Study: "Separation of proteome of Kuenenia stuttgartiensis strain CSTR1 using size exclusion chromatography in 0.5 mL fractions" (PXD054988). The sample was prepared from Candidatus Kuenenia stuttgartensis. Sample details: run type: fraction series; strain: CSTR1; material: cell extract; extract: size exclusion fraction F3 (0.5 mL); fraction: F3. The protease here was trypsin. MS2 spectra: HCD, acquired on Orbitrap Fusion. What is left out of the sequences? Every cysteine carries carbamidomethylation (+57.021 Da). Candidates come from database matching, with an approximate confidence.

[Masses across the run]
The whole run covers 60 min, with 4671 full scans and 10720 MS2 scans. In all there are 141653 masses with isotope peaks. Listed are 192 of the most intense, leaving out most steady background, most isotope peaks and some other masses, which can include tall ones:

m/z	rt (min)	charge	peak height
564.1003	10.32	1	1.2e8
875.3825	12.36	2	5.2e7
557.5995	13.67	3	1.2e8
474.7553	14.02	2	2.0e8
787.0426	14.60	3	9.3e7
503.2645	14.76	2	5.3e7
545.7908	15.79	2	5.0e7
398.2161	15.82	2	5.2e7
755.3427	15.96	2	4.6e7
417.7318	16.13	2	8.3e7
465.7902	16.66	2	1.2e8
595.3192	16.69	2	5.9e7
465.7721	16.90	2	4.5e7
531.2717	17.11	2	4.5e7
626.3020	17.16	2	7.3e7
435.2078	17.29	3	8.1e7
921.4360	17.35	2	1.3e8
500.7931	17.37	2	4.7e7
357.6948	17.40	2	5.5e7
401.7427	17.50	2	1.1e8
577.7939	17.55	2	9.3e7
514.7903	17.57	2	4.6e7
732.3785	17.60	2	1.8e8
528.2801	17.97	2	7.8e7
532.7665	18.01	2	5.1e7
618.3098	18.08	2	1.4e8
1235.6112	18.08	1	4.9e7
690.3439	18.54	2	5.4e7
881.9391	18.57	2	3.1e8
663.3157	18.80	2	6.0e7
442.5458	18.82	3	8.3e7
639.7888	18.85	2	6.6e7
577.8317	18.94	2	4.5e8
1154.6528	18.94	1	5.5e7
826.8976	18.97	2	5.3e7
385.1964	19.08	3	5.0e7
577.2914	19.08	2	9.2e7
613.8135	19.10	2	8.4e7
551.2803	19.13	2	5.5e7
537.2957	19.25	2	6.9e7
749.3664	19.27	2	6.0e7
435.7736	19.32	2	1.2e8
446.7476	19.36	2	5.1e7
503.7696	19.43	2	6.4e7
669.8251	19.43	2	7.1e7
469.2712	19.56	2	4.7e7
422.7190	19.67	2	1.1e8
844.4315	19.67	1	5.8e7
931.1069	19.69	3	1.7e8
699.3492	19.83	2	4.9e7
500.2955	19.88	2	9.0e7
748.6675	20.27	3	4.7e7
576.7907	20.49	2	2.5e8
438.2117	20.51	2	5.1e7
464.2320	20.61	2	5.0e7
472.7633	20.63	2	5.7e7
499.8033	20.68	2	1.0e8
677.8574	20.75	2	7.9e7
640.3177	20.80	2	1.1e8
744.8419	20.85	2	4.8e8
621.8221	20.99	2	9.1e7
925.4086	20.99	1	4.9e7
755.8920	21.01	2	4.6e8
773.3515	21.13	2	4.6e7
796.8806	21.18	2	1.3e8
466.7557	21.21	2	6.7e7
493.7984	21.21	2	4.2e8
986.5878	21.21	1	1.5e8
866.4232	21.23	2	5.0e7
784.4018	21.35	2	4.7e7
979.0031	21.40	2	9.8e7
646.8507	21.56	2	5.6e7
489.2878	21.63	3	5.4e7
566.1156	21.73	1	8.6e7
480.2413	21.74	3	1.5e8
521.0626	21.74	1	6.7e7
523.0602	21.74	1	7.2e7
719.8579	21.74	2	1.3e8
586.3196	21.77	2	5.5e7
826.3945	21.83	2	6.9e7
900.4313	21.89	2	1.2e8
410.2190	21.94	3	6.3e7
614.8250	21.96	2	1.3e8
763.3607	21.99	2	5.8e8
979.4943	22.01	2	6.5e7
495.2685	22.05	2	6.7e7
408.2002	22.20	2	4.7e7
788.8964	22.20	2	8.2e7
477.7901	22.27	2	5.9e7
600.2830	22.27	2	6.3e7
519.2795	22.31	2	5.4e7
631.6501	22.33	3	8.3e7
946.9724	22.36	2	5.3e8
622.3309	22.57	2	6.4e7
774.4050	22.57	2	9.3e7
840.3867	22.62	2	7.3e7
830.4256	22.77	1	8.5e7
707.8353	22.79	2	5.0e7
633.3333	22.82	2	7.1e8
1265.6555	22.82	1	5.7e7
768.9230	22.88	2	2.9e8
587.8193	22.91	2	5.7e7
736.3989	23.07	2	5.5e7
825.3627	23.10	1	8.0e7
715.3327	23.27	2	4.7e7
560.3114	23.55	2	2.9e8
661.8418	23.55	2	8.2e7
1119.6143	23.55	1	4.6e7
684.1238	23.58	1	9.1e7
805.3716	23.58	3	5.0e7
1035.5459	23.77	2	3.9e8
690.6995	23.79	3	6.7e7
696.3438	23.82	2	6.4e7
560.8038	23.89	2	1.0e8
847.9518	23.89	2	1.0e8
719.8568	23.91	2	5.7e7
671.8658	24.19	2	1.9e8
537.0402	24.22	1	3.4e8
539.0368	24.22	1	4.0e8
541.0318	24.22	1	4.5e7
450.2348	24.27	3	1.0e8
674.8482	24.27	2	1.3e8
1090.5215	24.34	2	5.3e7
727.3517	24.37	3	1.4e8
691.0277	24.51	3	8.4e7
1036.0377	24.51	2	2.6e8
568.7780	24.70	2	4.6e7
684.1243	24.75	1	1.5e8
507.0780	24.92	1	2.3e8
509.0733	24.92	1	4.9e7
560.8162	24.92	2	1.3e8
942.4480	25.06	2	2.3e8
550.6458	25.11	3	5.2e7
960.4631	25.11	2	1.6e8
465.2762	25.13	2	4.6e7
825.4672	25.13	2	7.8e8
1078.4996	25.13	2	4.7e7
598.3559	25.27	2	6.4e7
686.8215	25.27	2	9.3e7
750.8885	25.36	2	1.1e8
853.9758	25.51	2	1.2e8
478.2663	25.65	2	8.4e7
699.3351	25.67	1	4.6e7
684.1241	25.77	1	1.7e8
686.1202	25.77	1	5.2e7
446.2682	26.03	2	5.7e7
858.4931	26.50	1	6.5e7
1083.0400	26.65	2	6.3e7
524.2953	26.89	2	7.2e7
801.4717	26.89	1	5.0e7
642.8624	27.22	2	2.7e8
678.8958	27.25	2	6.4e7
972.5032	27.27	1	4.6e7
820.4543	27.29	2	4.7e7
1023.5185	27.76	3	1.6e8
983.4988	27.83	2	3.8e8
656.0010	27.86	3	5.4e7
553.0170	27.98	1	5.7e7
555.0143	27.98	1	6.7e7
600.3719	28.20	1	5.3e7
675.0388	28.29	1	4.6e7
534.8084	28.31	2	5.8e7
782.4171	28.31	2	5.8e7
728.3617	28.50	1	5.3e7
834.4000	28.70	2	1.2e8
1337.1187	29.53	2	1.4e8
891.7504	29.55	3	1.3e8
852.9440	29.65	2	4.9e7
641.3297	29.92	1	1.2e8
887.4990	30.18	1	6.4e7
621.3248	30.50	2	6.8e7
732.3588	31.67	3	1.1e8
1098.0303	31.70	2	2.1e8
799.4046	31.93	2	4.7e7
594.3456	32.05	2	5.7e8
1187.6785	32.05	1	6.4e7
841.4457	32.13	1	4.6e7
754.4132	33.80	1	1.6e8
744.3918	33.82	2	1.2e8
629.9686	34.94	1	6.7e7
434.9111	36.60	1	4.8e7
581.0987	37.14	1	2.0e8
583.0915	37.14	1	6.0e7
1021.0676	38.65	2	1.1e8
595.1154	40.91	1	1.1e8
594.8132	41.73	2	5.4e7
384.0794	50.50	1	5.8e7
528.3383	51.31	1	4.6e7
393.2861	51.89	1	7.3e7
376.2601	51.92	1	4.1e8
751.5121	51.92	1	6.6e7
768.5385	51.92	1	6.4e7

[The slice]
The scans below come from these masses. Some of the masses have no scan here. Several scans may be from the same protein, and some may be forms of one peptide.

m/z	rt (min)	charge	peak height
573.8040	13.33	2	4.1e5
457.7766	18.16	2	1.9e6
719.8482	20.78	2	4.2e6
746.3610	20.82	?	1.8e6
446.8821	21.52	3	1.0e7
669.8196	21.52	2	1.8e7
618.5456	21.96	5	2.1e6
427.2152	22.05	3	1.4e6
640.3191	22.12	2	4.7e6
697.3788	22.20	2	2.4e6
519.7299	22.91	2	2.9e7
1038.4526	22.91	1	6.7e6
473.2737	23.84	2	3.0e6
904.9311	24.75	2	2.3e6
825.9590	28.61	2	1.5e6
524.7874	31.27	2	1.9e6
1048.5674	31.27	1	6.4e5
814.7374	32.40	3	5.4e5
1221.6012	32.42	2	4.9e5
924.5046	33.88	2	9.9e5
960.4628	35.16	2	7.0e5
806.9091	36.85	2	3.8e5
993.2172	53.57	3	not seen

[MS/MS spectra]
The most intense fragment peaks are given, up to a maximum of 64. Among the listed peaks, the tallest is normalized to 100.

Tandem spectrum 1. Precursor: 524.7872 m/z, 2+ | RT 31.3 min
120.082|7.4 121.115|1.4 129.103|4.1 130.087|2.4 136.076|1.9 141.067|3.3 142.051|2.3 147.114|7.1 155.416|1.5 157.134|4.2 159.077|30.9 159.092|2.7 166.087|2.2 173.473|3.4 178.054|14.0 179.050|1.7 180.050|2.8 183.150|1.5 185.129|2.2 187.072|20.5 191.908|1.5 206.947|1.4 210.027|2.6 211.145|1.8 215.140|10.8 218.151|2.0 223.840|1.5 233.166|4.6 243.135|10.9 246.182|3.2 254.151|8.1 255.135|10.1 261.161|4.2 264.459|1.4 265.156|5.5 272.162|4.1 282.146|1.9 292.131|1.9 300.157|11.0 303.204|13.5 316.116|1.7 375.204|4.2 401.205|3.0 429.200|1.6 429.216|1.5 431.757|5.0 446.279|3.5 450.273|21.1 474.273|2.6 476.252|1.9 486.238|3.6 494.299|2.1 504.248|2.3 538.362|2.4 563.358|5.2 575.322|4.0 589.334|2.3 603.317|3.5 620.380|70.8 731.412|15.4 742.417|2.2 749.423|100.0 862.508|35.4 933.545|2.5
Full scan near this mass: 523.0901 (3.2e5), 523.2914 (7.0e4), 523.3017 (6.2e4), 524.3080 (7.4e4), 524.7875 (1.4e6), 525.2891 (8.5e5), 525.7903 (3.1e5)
Proposed peptide: N[Deamidated]AIEGIFGVK - firm
From: Large ribosomal subunit protein uL23 (rplW, Q1Q136, Kuenenia stuttgartiensis)
What each peak is: 147.114: y1, 246.182: y2, 303.204: y3, 450.273: y4, 563.358: y5, 620.380: y6, 749.423: y7, 862.508: y8, 431.757: y8 2+, 933.545: y9, 187.072: b2, 300.157: b3, 429.200: b4, 129.103: y1-H2O, 130.087: y1-NH3, 731.412: y7-H2O, 282.146: b3-H2O, 159.077: a2, 272.162: a3, 401.205: a4, 157.134: AI-CO internal, 185.129: AI internal, 215.140: IE-CO internal, 233.166: IF-CO internal, 243.135: IE internal, 261.161: IF internal, 375.204: GIFG internal, 120.082: F immonium

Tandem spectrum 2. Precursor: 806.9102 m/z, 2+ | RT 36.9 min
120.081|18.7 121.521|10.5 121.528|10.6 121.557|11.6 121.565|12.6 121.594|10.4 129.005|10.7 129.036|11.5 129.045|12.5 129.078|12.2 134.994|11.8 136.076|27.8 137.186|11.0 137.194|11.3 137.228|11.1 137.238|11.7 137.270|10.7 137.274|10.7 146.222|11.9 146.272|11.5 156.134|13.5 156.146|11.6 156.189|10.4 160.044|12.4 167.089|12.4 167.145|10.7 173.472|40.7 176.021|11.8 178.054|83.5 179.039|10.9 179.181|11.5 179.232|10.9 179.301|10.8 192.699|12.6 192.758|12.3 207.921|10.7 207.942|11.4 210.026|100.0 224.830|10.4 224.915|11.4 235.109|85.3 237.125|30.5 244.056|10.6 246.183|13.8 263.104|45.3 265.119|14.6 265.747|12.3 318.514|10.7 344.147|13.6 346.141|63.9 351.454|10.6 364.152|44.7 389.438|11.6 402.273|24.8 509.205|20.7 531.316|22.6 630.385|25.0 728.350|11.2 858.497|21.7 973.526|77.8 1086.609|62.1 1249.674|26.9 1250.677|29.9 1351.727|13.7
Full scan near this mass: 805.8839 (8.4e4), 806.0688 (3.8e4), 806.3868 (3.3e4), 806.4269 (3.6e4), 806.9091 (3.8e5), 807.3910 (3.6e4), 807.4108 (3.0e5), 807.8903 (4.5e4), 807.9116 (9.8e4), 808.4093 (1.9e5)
Proposed peptide: DFTYIDDIVEGVVK - firm
From: UDP-glucuronate 5'-epimerase (lpsL, Q1Q4J7, Kuenenia stuttgartiensis)
What each peak is: 246.183: y2, 402.273: y4, 531.316: y5, 630.385: y6, 858.497: y8, 973.526: y9, 1086.609: y10, 1249.674: y11, 263.104: b2, 364.152: b3, 346.141: b3-H2O, 509.205: b4-H2O, 235.109: a2, 237.125: TY-CO internal, 265.119: TY internal, 344.147: IDD internal, 120.081: F immonium, 136.076: Y immonium, 1250.677: y11 iso1

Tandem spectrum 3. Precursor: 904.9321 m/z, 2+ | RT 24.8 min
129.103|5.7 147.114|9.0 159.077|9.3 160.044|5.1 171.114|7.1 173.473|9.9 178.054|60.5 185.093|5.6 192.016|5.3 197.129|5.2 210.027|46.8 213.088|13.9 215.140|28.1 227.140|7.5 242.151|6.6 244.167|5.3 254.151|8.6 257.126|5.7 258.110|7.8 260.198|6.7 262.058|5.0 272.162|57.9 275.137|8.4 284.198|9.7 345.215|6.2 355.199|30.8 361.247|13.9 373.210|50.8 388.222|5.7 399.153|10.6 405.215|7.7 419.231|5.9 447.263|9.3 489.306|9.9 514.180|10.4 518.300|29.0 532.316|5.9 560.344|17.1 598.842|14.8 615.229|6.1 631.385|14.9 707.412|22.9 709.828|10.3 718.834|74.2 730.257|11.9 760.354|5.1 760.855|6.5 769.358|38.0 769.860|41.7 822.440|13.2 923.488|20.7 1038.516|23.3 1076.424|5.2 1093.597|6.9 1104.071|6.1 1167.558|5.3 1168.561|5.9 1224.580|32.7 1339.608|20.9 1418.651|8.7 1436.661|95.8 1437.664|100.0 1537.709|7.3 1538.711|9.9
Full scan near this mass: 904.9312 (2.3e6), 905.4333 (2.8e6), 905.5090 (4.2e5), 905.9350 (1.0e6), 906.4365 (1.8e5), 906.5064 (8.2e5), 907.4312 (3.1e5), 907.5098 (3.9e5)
Proposed peptide: TGITPDGEDTDFAQTLK - firm
From: Threonine dehydrogenase-related Zn-dependent dehydrogenase (KsCSTR_04010, Q1PXS8, Kuenenia stuttgartiensis)
What each peak is: 147.114: y1, 260.198: y2, 361.247: y3, 489.306: y4, 560.344: y5, 707.412: y6, 822.440: y7, 923.488: y8, 1038.516: y9, 1167.558: y10, 1224.580: y11, 1339.608: y12, 1436.661: y13, 718.834: y13 2+, 1537.709: y14, 769.358: y14 2+, 159.077: b2, 272.162: b3, 373.210: b4, 129.103: y1-H2O, 1418.651: y13-H2O, 709.828: y13-H2O 2+, 760.354: y14-H2O 2+, 254.151: b3-H2O, 355.199: b4-H2O, 244.167: a3, 345.215: a4, 171.114: GI internal, 185.093: PD-CO internal, 197.129: IT-H2O internal, 213.088: PD internal, 215.140: IT internal, 399.153: PDGE internal, 514.180: PDGED internal, 615.229: PDGEDT internal, 760.855: y14-H2O 2+ iso1, 769.860: y14 2+ iso1, 1168.561: y10 iso1, 1437.664: y13 iso1, 1538.711: y14 iso1

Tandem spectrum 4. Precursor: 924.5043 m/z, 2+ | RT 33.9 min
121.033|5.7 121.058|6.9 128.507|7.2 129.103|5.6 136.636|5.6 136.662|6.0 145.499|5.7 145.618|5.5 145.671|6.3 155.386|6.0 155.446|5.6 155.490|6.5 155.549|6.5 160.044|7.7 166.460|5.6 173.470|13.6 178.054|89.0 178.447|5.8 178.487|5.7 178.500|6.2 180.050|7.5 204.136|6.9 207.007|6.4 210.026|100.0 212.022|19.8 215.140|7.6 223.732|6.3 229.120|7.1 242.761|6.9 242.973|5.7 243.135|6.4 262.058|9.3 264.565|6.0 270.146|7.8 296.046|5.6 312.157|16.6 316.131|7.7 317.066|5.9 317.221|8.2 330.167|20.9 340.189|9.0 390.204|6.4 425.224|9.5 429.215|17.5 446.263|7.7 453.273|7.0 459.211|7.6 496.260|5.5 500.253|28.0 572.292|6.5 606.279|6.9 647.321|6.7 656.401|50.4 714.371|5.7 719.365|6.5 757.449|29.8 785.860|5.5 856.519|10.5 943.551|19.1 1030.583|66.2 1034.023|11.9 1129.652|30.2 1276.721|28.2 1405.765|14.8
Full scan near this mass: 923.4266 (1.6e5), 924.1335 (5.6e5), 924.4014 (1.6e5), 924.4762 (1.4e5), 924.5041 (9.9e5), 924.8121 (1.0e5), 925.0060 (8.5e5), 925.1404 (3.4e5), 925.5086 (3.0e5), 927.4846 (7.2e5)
Proposed peptide: LDTLEFVSSVTPLELGK - firm
From: Putative permease YjgP/YjgQ family protein (KsCSTR_03300, Q1PXZ0, Kuenenia stuttgartiensis)
What each peak is: 204.136: y2, 317.221: y3, 446.263: y4, 656.401: y6, 757.449: y7, 856.519: y8, 943.551: y9, 1030.583: y10, 1129.652: y11, 1276.721: y12, 1405.765: y13, 229.120: b2, 330.167: b3, 572.292: b5, 719.365: b6, 129.103: y1-H2O, 312.157: b3-H2O, 340.189: PLE internal, 390.204: LEF internal, 453.273: PLEL internal, 459.211: DTLE internal

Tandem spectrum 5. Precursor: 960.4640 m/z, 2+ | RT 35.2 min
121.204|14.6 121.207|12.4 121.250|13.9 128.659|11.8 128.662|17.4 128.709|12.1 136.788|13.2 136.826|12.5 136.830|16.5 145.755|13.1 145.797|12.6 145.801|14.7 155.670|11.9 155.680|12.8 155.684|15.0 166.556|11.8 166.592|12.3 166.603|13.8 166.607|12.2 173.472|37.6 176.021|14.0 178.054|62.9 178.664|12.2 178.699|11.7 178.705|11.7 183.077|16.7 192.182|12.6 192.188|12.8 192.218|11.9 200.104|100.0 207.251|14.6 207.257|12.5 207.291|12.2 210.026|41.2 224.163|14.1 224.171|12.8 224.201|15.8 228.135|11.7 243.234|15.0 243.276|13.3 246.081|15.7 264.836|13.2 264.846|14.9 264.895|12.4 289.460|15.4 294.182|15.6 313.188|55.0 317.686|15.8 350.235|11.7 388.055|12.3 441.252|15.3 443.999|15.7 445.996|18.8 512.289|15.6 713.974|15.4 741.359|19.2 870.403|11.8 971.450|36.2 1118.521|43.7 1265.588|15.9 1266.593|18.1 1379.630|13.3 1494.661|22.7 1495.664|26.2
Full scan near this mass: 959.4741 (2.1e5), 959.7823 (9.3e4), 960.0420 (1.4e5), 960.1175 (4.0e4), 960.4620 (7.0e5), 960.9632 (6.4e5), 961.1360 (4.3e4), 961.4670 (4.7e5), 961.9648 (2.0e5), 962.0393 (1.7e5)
Proposed peptide: AQLLDNFFTENDAFFK - firm
From: Threonine dehydrogenase-related Zn-dependent dehydrogenase (KsCSTR_04010, Q1PXS8, Kuenenia stuttgartiensis)
What each peak is: 294.182: y2, 441.252: y3, 512.289: y4, 741.359: y6, 870.403: y7, 971.450: y8, 1118.521: y9, 1265.588: y10, 1379.630: y11, 1494.661: y12, 200.104: b2, 313.188: b3, 183.077: b2-NH3, 1266.593: y10 iso1, 1495.664: y12 iso1

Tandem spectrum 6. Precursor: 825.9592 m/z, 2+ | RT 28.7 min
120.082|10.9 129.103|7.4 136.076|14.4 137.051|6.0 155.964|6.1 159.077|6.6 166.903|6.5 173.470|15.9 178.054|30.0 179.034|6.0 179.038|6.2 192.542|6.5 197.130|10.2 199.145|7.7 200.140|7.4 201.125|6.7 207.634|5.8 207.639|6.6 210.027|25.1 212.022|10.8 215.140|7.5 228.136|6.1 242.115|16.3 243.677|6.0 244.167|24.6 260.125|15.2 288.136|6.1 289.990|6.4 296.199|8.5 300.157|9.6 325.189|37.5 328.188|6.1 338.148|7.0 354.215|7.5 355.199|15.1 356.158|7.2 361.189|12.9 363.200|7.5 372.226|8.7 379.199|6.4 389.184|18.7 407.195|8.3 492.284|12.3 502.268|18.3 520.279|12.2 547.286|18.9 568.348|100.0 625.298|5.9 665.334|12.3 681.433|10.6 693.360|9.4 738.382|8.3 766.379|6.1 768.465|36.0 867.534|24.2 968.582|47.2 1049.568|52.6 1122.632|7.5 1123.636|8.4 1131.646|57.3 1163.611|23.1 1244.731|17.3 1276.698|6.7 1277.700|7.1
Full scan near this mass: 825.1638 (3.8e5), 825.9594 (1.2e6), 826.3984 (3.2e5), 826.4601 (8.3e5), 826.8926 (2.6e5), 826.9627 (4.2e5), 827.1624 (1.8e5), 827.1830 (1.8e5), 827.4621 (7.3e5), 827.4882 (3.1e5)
Proposed peptide: TGTFLYTVSIPVQPK - firm
From: Threonine dehydrogenase-related Zn-dependent dehydrogenase (KsCSTR_04010, Q1PXS8, Kuenenia stuttgartiensis)
What each peak is: 244.167: y2, 372.226: y3, 568.348: y5, 681.433: y6, 768.465: y7, 867.534: y8, 968.582: y9, 1131.646: y10, 1244.731: y11, 159.077: b2, 260.125: b3, 407.195: b4, 520.279: b5, 129.103: y1-H2O, 354.215: y3-H2O, 355.199: y3-NH3, 242.115: b3-H2O, 389.184: b4-H2O, 502.268: b5-H2O, 665.334: b6-H2O, 766.379: b7-H2O, 379.199: a4, 492.284: a5, 197.130: PV internal, 200.140: VQ-CO internal, 201.125: TV internal, 228.136: VQ internal, 325.189: PVQ internal, 120.082: F immonium, 136.076: Y immonium

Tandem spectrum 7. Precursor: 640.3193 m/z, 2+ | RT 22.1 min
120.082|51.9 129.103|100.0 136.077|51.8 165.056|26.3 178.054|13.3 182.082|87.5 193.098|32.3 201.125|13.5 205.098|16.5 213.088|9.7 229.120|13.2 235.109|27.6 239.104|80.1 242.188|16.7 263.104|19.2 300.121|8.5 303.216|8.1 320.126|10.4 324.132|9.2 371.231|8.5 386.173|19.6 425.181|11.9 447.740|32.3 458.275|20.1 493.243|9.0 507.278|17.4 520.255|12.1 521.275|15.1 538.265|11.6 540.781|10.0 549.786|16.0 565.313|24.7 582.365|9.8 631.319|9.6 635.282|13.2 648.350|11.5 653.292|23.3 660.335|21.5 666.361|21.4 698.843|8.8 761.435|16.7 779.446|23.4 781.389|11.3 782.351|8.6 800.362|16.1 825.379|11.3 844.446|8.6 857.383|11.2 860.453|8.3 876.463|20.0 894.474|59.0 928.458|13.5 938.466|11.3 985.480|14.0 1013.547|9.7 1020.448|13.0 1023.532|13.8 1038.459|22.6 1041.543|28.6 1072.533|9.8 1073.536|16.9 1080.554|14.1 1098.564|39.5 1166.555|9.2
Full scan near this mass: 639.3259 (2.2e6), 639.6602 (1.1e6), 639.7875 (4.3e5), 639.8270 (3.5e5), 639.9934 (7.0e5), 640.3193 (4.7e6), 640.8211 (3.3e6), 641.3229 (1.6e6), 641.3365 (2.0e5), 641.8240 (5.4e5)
Proposed peptide: LKEGHTIDFGY - firm
From: Large ribosomal subunit protein uL23 (rplW, Q1Q136, Kuenenia stuttgartiensis)
What each peak is: 182.082: y1, 239.104: y2, 386.173: y3, 1038.459: y9, 1166.555: y10, 242.188: b2, 371.231: b3, 565.313: b5, 666.361: b6, 779.446: b7, 894.474: b8, 447.740: b8 2+, 1041.543: b9, 521.275: b9 2+, 1098.564: b10, 549.786: b10 2+, 1020.448: y9-H2O, 648.350: b6-H2O, 761.435: b7-H2O, 876.463: b8-H2O, 1023.532: b9-H2O, 1080.554: b10-H2O, 540.781: b10-H2O 2+, 1013.547: a9, 631.319: precursor-H2O 2+, 201.125: ID-CO internal, 205.098: FG internal, 229.120: ID internal, 235.109: DF-CO internal, 263.104: DF internal, 320.126: DFG internal, 324.132: EGH internal, 425.181: EGHT internal, 120.082: F immonium, 136.077: Y immonium

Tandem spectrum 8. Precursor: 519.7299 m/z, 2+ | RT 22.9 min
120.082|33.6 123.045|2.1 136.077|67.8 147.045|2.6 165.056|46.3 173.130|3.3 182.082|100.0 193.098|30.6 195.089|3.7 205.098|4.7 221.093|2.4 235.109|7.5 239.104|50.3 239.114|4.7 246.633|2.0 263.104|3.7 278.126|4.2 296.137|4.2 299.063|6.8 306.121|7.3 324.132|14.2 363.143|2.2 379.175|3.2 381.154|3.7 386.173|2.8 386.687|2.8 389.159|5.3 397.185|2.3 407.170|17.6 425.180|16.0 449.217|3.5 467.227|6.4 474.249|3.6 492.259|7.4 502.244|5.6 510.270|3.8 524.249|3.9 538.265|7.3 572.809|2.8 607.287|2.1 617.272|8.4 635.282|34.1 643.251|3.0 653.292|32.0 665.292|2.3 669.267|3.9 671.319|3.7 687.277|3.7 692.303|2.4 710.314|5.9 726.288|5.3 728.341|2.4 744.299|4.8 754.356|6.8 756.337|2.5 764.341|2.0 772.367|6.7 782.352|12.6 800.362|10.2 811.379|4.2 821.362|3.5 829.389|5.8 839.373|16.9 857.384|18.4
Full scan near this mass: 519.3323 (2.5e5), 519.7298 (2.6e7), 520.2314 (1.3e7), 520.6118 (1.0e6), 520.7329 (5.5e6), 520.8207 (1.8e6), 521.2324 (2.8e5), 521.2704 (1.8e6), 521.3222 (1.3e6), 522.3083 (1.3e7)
Relative to scan 7, this peptide measures about 241.18 Da lighter. Recurring here: scan 7's y1, y2 and y3. Moved by the same mass: scan 7's b5 to 324.132 (b3 here), b6 to 425.180 (b4 here), b7 to 538.265 (b5 here), b8 to 653.292 (b6 here), b9 to 800.362 (b7 here).
Proposed peptide: EGHTIDFGY - firm
From: Large ribosomal subunit protein uL23 (rplW, Q1Q136, Kuenenia stuttgartiensis)
What each peak is: 182.082: y1, 239.104: y2, 386.173: y3, 324.132: b3, 425.180: b4, 538.265: b5, 653.292: b6, 800.362: b7, 857.384: b8, 221.093: y2-H2O, 306.121: b3-H2O, 407.170: b4-H2O, 635.282: b6-H2O, 782.352: b7-H2O, 839.373: b8-H2O, 296.137: a3, 397.185: a4, 510.270: a5, 772.367: a7, 829.389: a8, 195.089: GH internal, 205.098: FG internal, 235.109: DF-CO internal, 239.114: HT internal, 263.104: DF internal, 467.227: HTID internal, 120.082: F immonium, 136.077: Y immonium

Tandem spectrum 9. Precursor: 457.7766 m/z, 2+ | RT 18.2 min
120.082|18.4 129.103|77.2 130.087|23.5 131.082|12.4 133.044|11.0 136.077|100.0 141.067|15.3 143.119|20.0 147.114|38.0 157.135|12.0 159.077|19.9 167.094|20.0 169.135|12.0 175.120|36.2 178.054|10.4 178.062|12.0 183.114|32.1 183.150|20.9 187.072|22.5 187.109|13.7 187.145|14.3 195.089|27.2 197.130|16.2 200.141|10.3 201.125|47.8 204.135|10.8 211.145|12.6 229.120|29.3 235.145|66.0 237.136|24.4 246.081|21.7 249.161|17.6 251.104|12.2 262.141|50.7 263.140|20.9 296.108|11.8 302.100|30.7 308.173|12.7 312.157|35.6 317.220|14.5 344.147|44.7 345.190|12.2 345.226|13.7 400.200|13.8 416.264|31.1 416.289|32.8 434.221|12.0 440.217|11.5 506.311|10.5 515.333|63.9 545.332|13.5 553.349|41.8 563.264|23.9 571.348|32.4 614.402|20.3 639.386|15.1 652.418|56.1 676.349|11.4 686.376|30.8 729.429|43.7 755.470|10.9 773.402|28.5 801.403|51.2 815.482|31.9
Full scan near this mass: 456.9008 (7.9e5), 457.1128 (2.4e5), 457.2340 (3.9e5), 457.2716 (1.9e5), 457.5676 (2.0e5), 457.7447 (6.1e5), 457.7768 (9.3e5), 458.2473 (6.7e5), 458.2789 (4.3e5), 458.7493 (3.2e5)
Proposed peptide: VYVHVGIK - firm
From: Putative membrane protein (KsCSTR_19070, Q1Q2F9, Kuenenia stuttgartiensis)
What each peak is: 147.114: y1, 317.220: y3, 416.289: y4, 553.349: y5, 652.418: y6, 815.482: y7, 263.140: b2, 129.103: y1-H2O, 130.087: y1-NH3, 235.145: a2, 400.200: YVH internal, 136.077: Y immonium
Further peaks fit a co-eluting peptide: GHLCKPIEMQR (3+, m/z 456.90): 175.120: y1, 195.089: b2, 308.173: b3, 434.221: y3, 563.264: y4, 676.349: y5, 773.402: y6

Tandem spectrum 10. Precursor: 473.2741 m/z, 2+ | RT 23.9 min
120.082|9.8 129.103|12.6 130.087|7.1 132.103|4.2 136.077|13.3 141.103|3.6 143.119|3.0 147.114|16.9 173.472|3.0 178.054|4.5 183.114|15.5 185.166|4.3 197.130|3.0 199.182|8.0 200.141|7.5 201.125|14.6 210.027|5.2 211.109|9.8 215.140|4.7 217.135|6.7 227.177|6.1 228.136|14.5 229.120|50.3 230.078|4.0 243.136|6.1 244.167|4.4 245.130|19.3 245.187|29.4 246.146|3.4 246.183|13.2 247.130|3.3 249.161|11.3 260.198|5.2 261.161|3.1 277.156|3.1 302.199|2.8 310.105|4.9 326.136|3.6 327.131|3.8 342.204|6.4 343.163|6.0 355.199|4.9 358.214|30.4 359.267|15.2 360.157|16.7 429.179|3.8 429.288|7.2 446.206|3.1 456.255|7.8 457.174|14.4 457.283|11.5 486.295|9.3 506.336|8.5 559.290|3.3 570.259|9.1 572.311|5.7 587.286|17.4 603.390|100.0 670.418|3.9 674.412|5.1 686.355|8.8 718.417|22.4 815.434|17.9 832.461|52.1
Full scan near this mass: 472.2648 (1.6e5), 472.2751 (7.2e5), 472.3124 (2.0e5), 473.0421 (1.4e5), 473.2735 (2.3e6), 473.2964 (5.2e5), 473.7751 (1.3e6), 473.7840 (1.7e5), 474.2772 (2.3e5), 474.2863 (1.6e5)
Proposed peptide: INDPFLVK - firm
From: Flagellar motor rotation protein MotA (motA, Q1Q4Q9, Kuenenia stuttgartiensis)
What each peak is: 147.114: y1, 246.183: y2, 359.267: y3, 506.336: y4, 603.390: y5, 302.199: y5 2+, 718.417: y6, 832.461: y7, 228.136: b2, 343.163: b3, 587.286: b5, 129.103: y1-H2O, 130.087: y1-NH3, 815.434: y7-NH3, 211.109: b2-NH3, 326.136: b3-NH3, 570.259: b5-NH3, 200.141: a2, 559.290: a5, 217.135: PF-CO internal, 230.078: ND internal, 245.130: PF internal, 261.161: FL internal, 327.131: NDP internal, 358.214: PFL internal, 360.157: DPF internal, 457.283: PFLV internal, 120.082: F immonium

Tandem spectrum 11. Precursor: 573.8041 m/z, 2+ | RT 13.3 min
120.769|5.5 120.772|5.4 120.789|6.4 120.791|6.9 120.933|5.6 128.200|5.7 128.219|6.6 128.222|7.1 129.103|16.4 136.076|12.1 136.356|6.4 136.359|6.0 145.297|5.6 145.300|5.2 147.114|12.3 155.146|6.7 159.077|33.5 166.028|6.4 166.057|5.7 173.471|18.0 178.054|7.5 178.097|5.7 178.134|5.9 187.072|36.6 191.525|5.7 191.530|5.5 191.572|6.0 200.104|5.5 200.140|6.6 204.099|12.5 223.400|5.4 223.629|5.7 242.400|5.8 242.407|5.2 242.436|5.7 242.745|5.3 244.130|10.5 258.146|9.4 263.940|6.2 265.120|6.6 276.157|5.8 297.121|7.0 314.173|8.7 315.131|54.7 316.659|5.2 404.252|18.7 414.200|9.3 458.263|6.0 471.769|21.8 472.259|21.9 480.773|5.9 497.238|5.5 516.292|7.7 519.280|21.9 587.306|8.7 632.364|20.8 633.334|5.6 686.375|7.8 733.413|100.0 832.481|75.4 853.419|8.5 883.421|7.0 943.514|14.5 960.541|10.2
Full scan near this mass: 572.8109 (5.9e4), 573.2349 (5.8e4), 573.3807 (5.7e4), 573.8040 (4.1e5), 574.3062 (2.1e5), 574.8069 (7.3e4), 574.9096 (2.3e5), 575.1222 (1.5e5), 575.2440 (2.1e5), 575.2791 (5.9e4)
Proposed peptide: DAQVTIDKEK - firm
From: 4Fe-4S ferredoxin-type domain-containing protein (kustc1191, Q1PXI3, Kuenenia stuttgartiensis)
What each peak is: 147.114: y1, 276.157: y2, 404.252: y3, 519.280: y4, 632.364: y5, 733.413: y6, 832.481: y7, 960.541: y8, 480.773: y8 2+, 516.292: y9 2+, 187.072: b2, 315.131: b3, 414.200: b4, 129.103: y1-H2O, 258.146: y2-H2O, 943.514: y8-NH3, 471.769: y8-H2O 2+, 472.259: y8-NH3 2+, 297.121: b3-H2O, 497.238: b5-H2O, 159.077: a2, 200.104: AQ internal, 244.130: DK internal, 458.263: TIDK internal

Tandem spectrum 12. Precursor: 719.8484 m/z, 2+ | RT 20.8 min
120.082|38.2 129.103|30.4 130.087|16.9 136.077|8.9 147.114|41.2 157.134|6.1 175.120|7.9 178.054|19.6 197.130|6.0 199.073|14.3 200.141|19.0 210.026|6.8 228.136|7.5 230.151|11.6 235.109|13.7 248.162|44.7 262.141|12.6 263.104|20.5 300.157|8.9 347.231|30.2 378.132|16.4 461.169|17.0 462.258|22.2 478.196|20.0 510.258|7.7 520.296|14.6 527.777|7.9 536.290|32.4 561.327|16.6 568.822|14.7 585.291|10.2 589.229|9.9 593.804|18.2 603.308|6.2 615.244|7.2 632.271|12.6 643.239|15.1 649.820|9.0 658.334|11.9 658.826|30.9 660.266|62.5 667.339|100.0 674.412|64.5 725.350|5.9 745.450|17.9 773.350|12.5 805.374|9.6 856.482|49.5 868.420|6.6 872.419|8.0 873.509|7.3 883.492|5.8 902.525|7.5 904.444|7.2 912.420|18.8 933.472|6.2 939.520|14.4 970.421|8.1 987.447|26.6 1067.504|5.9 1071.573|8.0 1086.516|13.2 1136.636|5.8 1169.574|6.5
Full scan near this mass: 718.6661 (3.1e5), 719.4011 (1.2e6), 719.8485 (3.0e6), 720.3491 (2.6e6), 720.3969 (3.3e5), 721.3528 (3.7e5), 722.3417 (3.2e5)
Proposed peptide: none found

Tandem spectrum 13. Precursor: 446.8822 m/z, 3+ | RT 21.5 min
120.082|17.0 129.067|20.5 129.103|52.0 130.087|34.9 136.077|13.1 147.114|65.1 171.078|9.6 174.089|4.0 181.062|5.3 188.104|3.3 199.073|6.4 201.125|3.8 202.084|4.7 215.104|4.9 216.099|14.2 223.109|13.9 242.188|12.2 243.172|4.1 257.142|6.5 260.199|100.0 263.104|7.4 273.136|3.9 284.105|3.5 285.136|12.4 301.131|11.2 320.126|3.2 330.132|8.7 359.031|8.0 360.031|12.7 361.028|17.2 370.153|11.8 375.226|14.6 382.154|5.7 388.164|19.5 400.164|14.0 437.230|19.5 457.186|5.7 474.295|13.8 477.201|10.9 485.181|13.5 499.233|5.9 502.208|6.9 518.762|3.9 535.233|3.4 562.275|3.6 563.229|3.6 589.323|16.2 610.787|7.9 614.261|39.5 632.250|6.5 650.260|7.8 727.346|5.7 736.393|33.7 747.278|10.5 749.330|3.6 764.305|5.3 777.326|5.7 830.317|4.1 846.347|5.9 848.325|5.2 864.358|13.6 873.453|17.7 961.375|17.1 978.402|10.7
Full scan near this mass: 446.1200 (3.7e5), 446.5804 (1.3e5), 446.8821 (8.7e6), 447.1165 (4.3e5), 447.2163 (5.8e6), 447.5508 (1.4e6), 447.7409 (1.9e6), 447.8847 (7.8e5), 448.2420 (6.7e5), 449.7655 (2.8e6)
Proposed peptide: TNSYHFDVDLK - firm
From: Large ribosomal subunit protein uL23 (rplW, Q1Q136, Kuenenia stuttgartiensis)
What each peak is: 147.114: y1, 260.199: y2, 375.226: y3, 474.295: y4, 589.323: y5, 736.393: y6, 873.453: y7, 437.230: y7 2+, 518.762: y8 2+, 562.275: y9 2+, 216.099: b2, 129.103: y1-H2O, 130.087: y1-NH3, 242.188: y2-H2O, 243.172: y2-NH3, 610.787: y10-NH3 2+, 199.073: b2-NH3, 848.325: b7-NH3, 188.104: a2, 174.089: NS-CO internal, 202.084: NS internal, 215.104: DV internal, 257.142: HF-CO internal, 263.104: FD internal, 273.136: YH-CO internal, 285.136: HF internal, 301.131: YH internal, 330.132: DVD internal, 370.153: SYH-H2O internal, 388.164: SYH internal, 400.164: HFD internal, 477.201: FDVD internal, 499.233: HFDV internal, 502.208: NSYH internal, 535.233: SYHF internal, 563.229: YHFD internal, 120.082: F immonium, 136.077: Y immonium

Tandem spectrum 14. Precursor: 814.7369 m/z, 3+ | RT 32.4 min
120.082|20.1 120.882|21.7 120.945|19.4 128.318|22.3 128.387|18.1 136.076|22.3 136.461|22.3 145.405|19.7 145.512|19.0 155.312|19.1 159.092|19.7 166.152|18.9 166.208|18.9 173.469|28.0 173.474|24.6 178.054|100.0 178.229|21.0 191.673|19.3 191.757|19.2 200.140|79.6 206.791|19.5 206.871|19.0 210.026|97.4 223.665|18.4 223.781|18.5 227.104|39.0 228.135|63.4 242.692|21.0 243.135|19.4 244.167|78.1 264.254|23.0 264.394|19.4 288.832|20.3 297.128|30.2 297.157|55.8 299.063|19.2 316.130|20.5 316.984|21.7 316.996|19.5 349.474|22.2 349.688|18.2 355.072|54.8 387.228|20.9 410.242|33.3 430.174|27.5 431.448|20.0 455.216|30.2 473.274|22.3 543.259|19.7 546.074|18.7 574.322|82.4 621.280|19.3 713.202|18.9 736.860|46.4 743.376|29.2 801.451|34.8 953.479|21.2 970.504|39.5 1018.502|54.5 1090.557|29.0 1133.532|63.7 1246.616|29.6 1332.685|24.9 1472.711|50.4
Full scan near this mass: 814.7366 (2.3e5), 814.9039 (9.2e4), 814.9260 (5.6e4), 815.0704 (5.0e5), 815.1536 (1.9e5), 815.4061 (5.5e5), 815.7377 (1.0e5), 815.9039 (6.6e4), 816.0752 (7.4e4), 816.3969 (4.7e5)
Proposed peptide: NLSIWENLPELDGCNITTQPK - firm
From: Threonine dehydrogenase-related Zn-dependent dehydrogenase (KsCSTR_04010, Q1PXS8, Kuenenia stuttgartiensis)
What each peak is: 244.167: y2, 473.274: y4, 574.322: y5, 801.451: y7, 1018.502: y9, 1133.532: y10, 1246.616: y11, 1472.711: y13, 736.860: y13 2+, 228.135: b2, 743.376: b6, 970.504: b8, 297.157: b3-H2O, 410.242: b4-H2O, 953.479: b8-NH3, 200.140: a2, 227.104: PE internal, 243.135: EL internal, 316.130: WE internal, 430.174: WEN internal, 455.216: PELD internal, 543.259: IWEN internal, 159.092: W immonium

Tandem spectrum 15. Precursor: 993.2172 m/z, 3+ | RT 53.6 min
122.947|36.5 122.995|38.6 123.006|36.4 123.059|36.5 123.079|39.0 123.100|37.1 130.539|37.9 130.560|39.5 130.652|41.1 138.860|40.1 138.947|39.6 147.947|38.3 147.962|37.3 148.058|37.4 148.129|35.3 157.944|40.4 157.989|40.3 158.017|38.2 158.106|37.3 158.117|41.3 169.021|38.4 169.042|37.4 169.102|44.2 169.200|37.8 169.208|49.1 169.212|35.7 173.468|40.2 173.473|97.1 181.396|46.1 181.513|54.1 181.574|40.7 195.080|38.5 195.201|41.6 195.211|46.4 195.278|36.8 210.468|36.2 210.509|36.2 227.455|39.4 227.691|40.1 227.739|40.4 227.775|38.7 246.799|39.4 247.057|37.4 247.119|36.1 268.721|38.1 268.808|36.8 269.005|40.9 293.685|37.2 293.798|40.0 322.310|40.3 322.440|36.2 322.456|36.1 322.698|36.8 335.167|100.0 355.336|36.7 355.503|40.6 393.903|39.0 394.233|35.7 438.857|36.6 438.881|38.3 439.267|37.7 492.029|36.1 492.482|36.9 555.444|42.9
Proposed peptide: not identified

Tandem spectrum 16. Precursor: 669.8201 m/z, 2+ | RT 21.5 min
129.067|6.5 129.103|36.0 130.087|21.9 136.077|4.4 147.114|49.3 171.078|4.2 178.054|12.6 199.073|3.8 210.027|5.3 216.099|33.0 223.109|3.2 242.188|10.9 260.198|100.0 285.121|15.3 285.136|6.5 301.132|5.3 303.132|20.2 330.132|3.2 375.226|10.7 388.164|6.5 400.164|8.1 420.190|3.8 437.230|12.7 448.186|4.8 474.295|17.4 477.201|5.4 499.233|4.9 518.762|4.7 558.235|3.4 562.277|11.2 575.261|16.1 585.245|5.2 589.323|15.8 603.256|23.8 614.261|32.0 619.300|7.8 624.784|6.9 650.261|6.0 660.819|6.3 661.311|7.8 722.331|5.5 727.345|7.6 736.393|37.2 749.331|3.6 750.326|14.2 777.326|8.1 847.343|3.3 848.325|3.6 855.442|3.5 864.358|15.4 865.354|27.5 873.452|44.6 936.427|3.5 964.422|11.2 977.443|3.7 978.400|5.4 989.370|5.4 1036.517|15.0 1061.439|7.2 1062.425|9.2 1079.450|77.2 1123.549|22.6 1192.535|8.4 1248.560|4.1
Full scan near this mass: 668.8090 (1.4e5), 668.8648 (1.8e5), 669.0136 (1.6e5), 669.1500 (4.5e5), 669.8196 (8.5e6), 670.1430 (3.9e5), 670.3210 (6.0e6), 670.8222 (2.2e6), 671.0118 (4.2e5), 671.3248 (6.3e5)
Same neutral mass as scan 13, at another charge and at about the same time. The peaks in common include scan 13's y3, y4, y5, y6, y7, y7 2+, y8 2+ and y9 2+.
Proposed peptide: TNSYHFDVDLK - firm
From: Large ribosomal subunit protein uL23 (rplW, Q1Q136, Kuenenia stuttgartiensis)
What each peak is: 147.114: y1, 260.198: y2, 375.226: y3, 474.295: y4, 589.323: y5, 736.393: y6, 873.452: y7, 437.230: y7 2+, 1036.517: y8, 518.762: y8 2+, 1123.549: y9, 562.277: y9 2+, 619.300: y10 2+, 216.099: b2, 303.132: b3, 603.256: b5, 750.326: b6, 865.354: b7, 964.422: b8, 1079.450: b9, 1192.535: b10, 129.103: y1-H2O, 130.087: y1-NH3, 242.188: y2-H2O, 855.442: y7-H2O, 199.073: b2-NH3, 285.121: b3-H2O, 448.186: b4-H2O, 585.245: b5-H2O, 847.343: b7-H2O, 848.325: b7-NH3, 1061.439: b9-H2O, 1062.425: b9-NH3, 575.261: a5, 722.331: a6, 936.427: a8, 660.819: precursor-H2O 2+, 661.311: precursor-NH3 2+, 285.136: HF internal, 301.132: YH internal, 330.132: DVD internal, 388.164: SYH internal, 400.164: HFD internal, 477.201: FDVD internal, 499.233: HFDV internal, 136.077: Y immonium

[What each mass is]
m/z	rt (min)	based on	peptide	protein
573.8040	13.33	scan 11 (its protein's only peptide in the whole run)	DAQVTIDKEK	4Fe-4S ferredoxin-type domain-containing protein (Q1PXI3) (rests on one peptide)
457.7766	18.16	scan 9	VYVHVGIK	Putative membrane protein (Q1Q2F9)
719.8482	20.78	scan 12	no label	-
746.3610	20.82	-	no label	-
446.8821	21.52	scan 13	TNSYHFDVDLK	rplW
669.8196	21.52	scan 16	TNSYHFDVDLK	rplW
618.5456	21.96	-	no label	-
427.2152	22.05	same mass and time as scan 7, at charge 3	LKEGHTIDFGY	rplW
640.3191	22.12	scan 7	LKEGHTIDFGY	rplW
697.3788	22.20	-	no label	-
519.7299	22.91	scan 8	EGHTIDFGY	rplW
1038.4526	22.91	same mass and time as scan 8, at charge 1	EGHTIDFGY	rplW
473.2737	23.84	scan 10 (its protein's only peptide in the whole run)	INDPFLVK	motA (rests on one peptide)
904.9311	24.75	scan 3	TGITPDGEDTDFAQTLK	Threonine dehydrogenase-related Zn-dependent dehydrogenase (Q1PXS8)
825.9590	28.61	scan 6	TGTFLYTVSIPVQPK	Threonine dehydrogenase-related Zn-dependent dehydrogenase (Q1PXS8)
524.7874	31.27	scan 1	N[Deamidated]AIEGIFGVK	rplW
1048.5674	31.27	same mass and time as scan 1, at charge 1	N[Deamidated]AIEGIFGVK	rplW
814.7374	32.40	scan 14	NLSIWENLPELDGCNITTQPK	Threonine dehydrogenase-related Zn-dependent dehydrogenase (Q1PXS8)
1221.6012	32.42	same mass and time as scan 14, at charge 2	NLSIWENLPELDGCNITTQPK	Threonine dehydrogenase-related Zn-dependent dehydrogenase (Q1PXS8)
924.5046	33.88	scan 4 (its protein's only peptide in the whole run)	LDTLEFVSSVTPLELGK	Putative permease YjgP/YjgQ family protein (Q1PXZ0) (rests on one peptide)
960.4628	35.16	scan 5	AQLLDNFFTENDAFFK	Threonine dehydrogenase-related Zn-dependent dehydrogenase (Q1PXS8)
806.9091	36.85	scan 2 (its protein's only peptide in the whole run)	DFTYIDDIVEGVVK	lpsL (rests on one peptide)
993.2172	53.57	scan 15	no label	-

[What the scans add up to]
- Scans 1, 7, 8, 13 and 16: 4 peptides of Large ribosomal subunit protein uL23 (rplW, Q1Q136, Kuenenia stuttgartiensis). These scans cover residues 23-33, 41-50 and 83-93 of its 93 residues.
- Scans 3, 5, 6 and 14: 4 peptides of Threonine dehydrogenase-related Zn-dependent dehydrogenase (KsCSTR_04010, Q1PXS8, Kuenenia stuttgartiensis). These scans cover residues 107-122, 149-165, 294-308 and 494-514 of its 766 residues.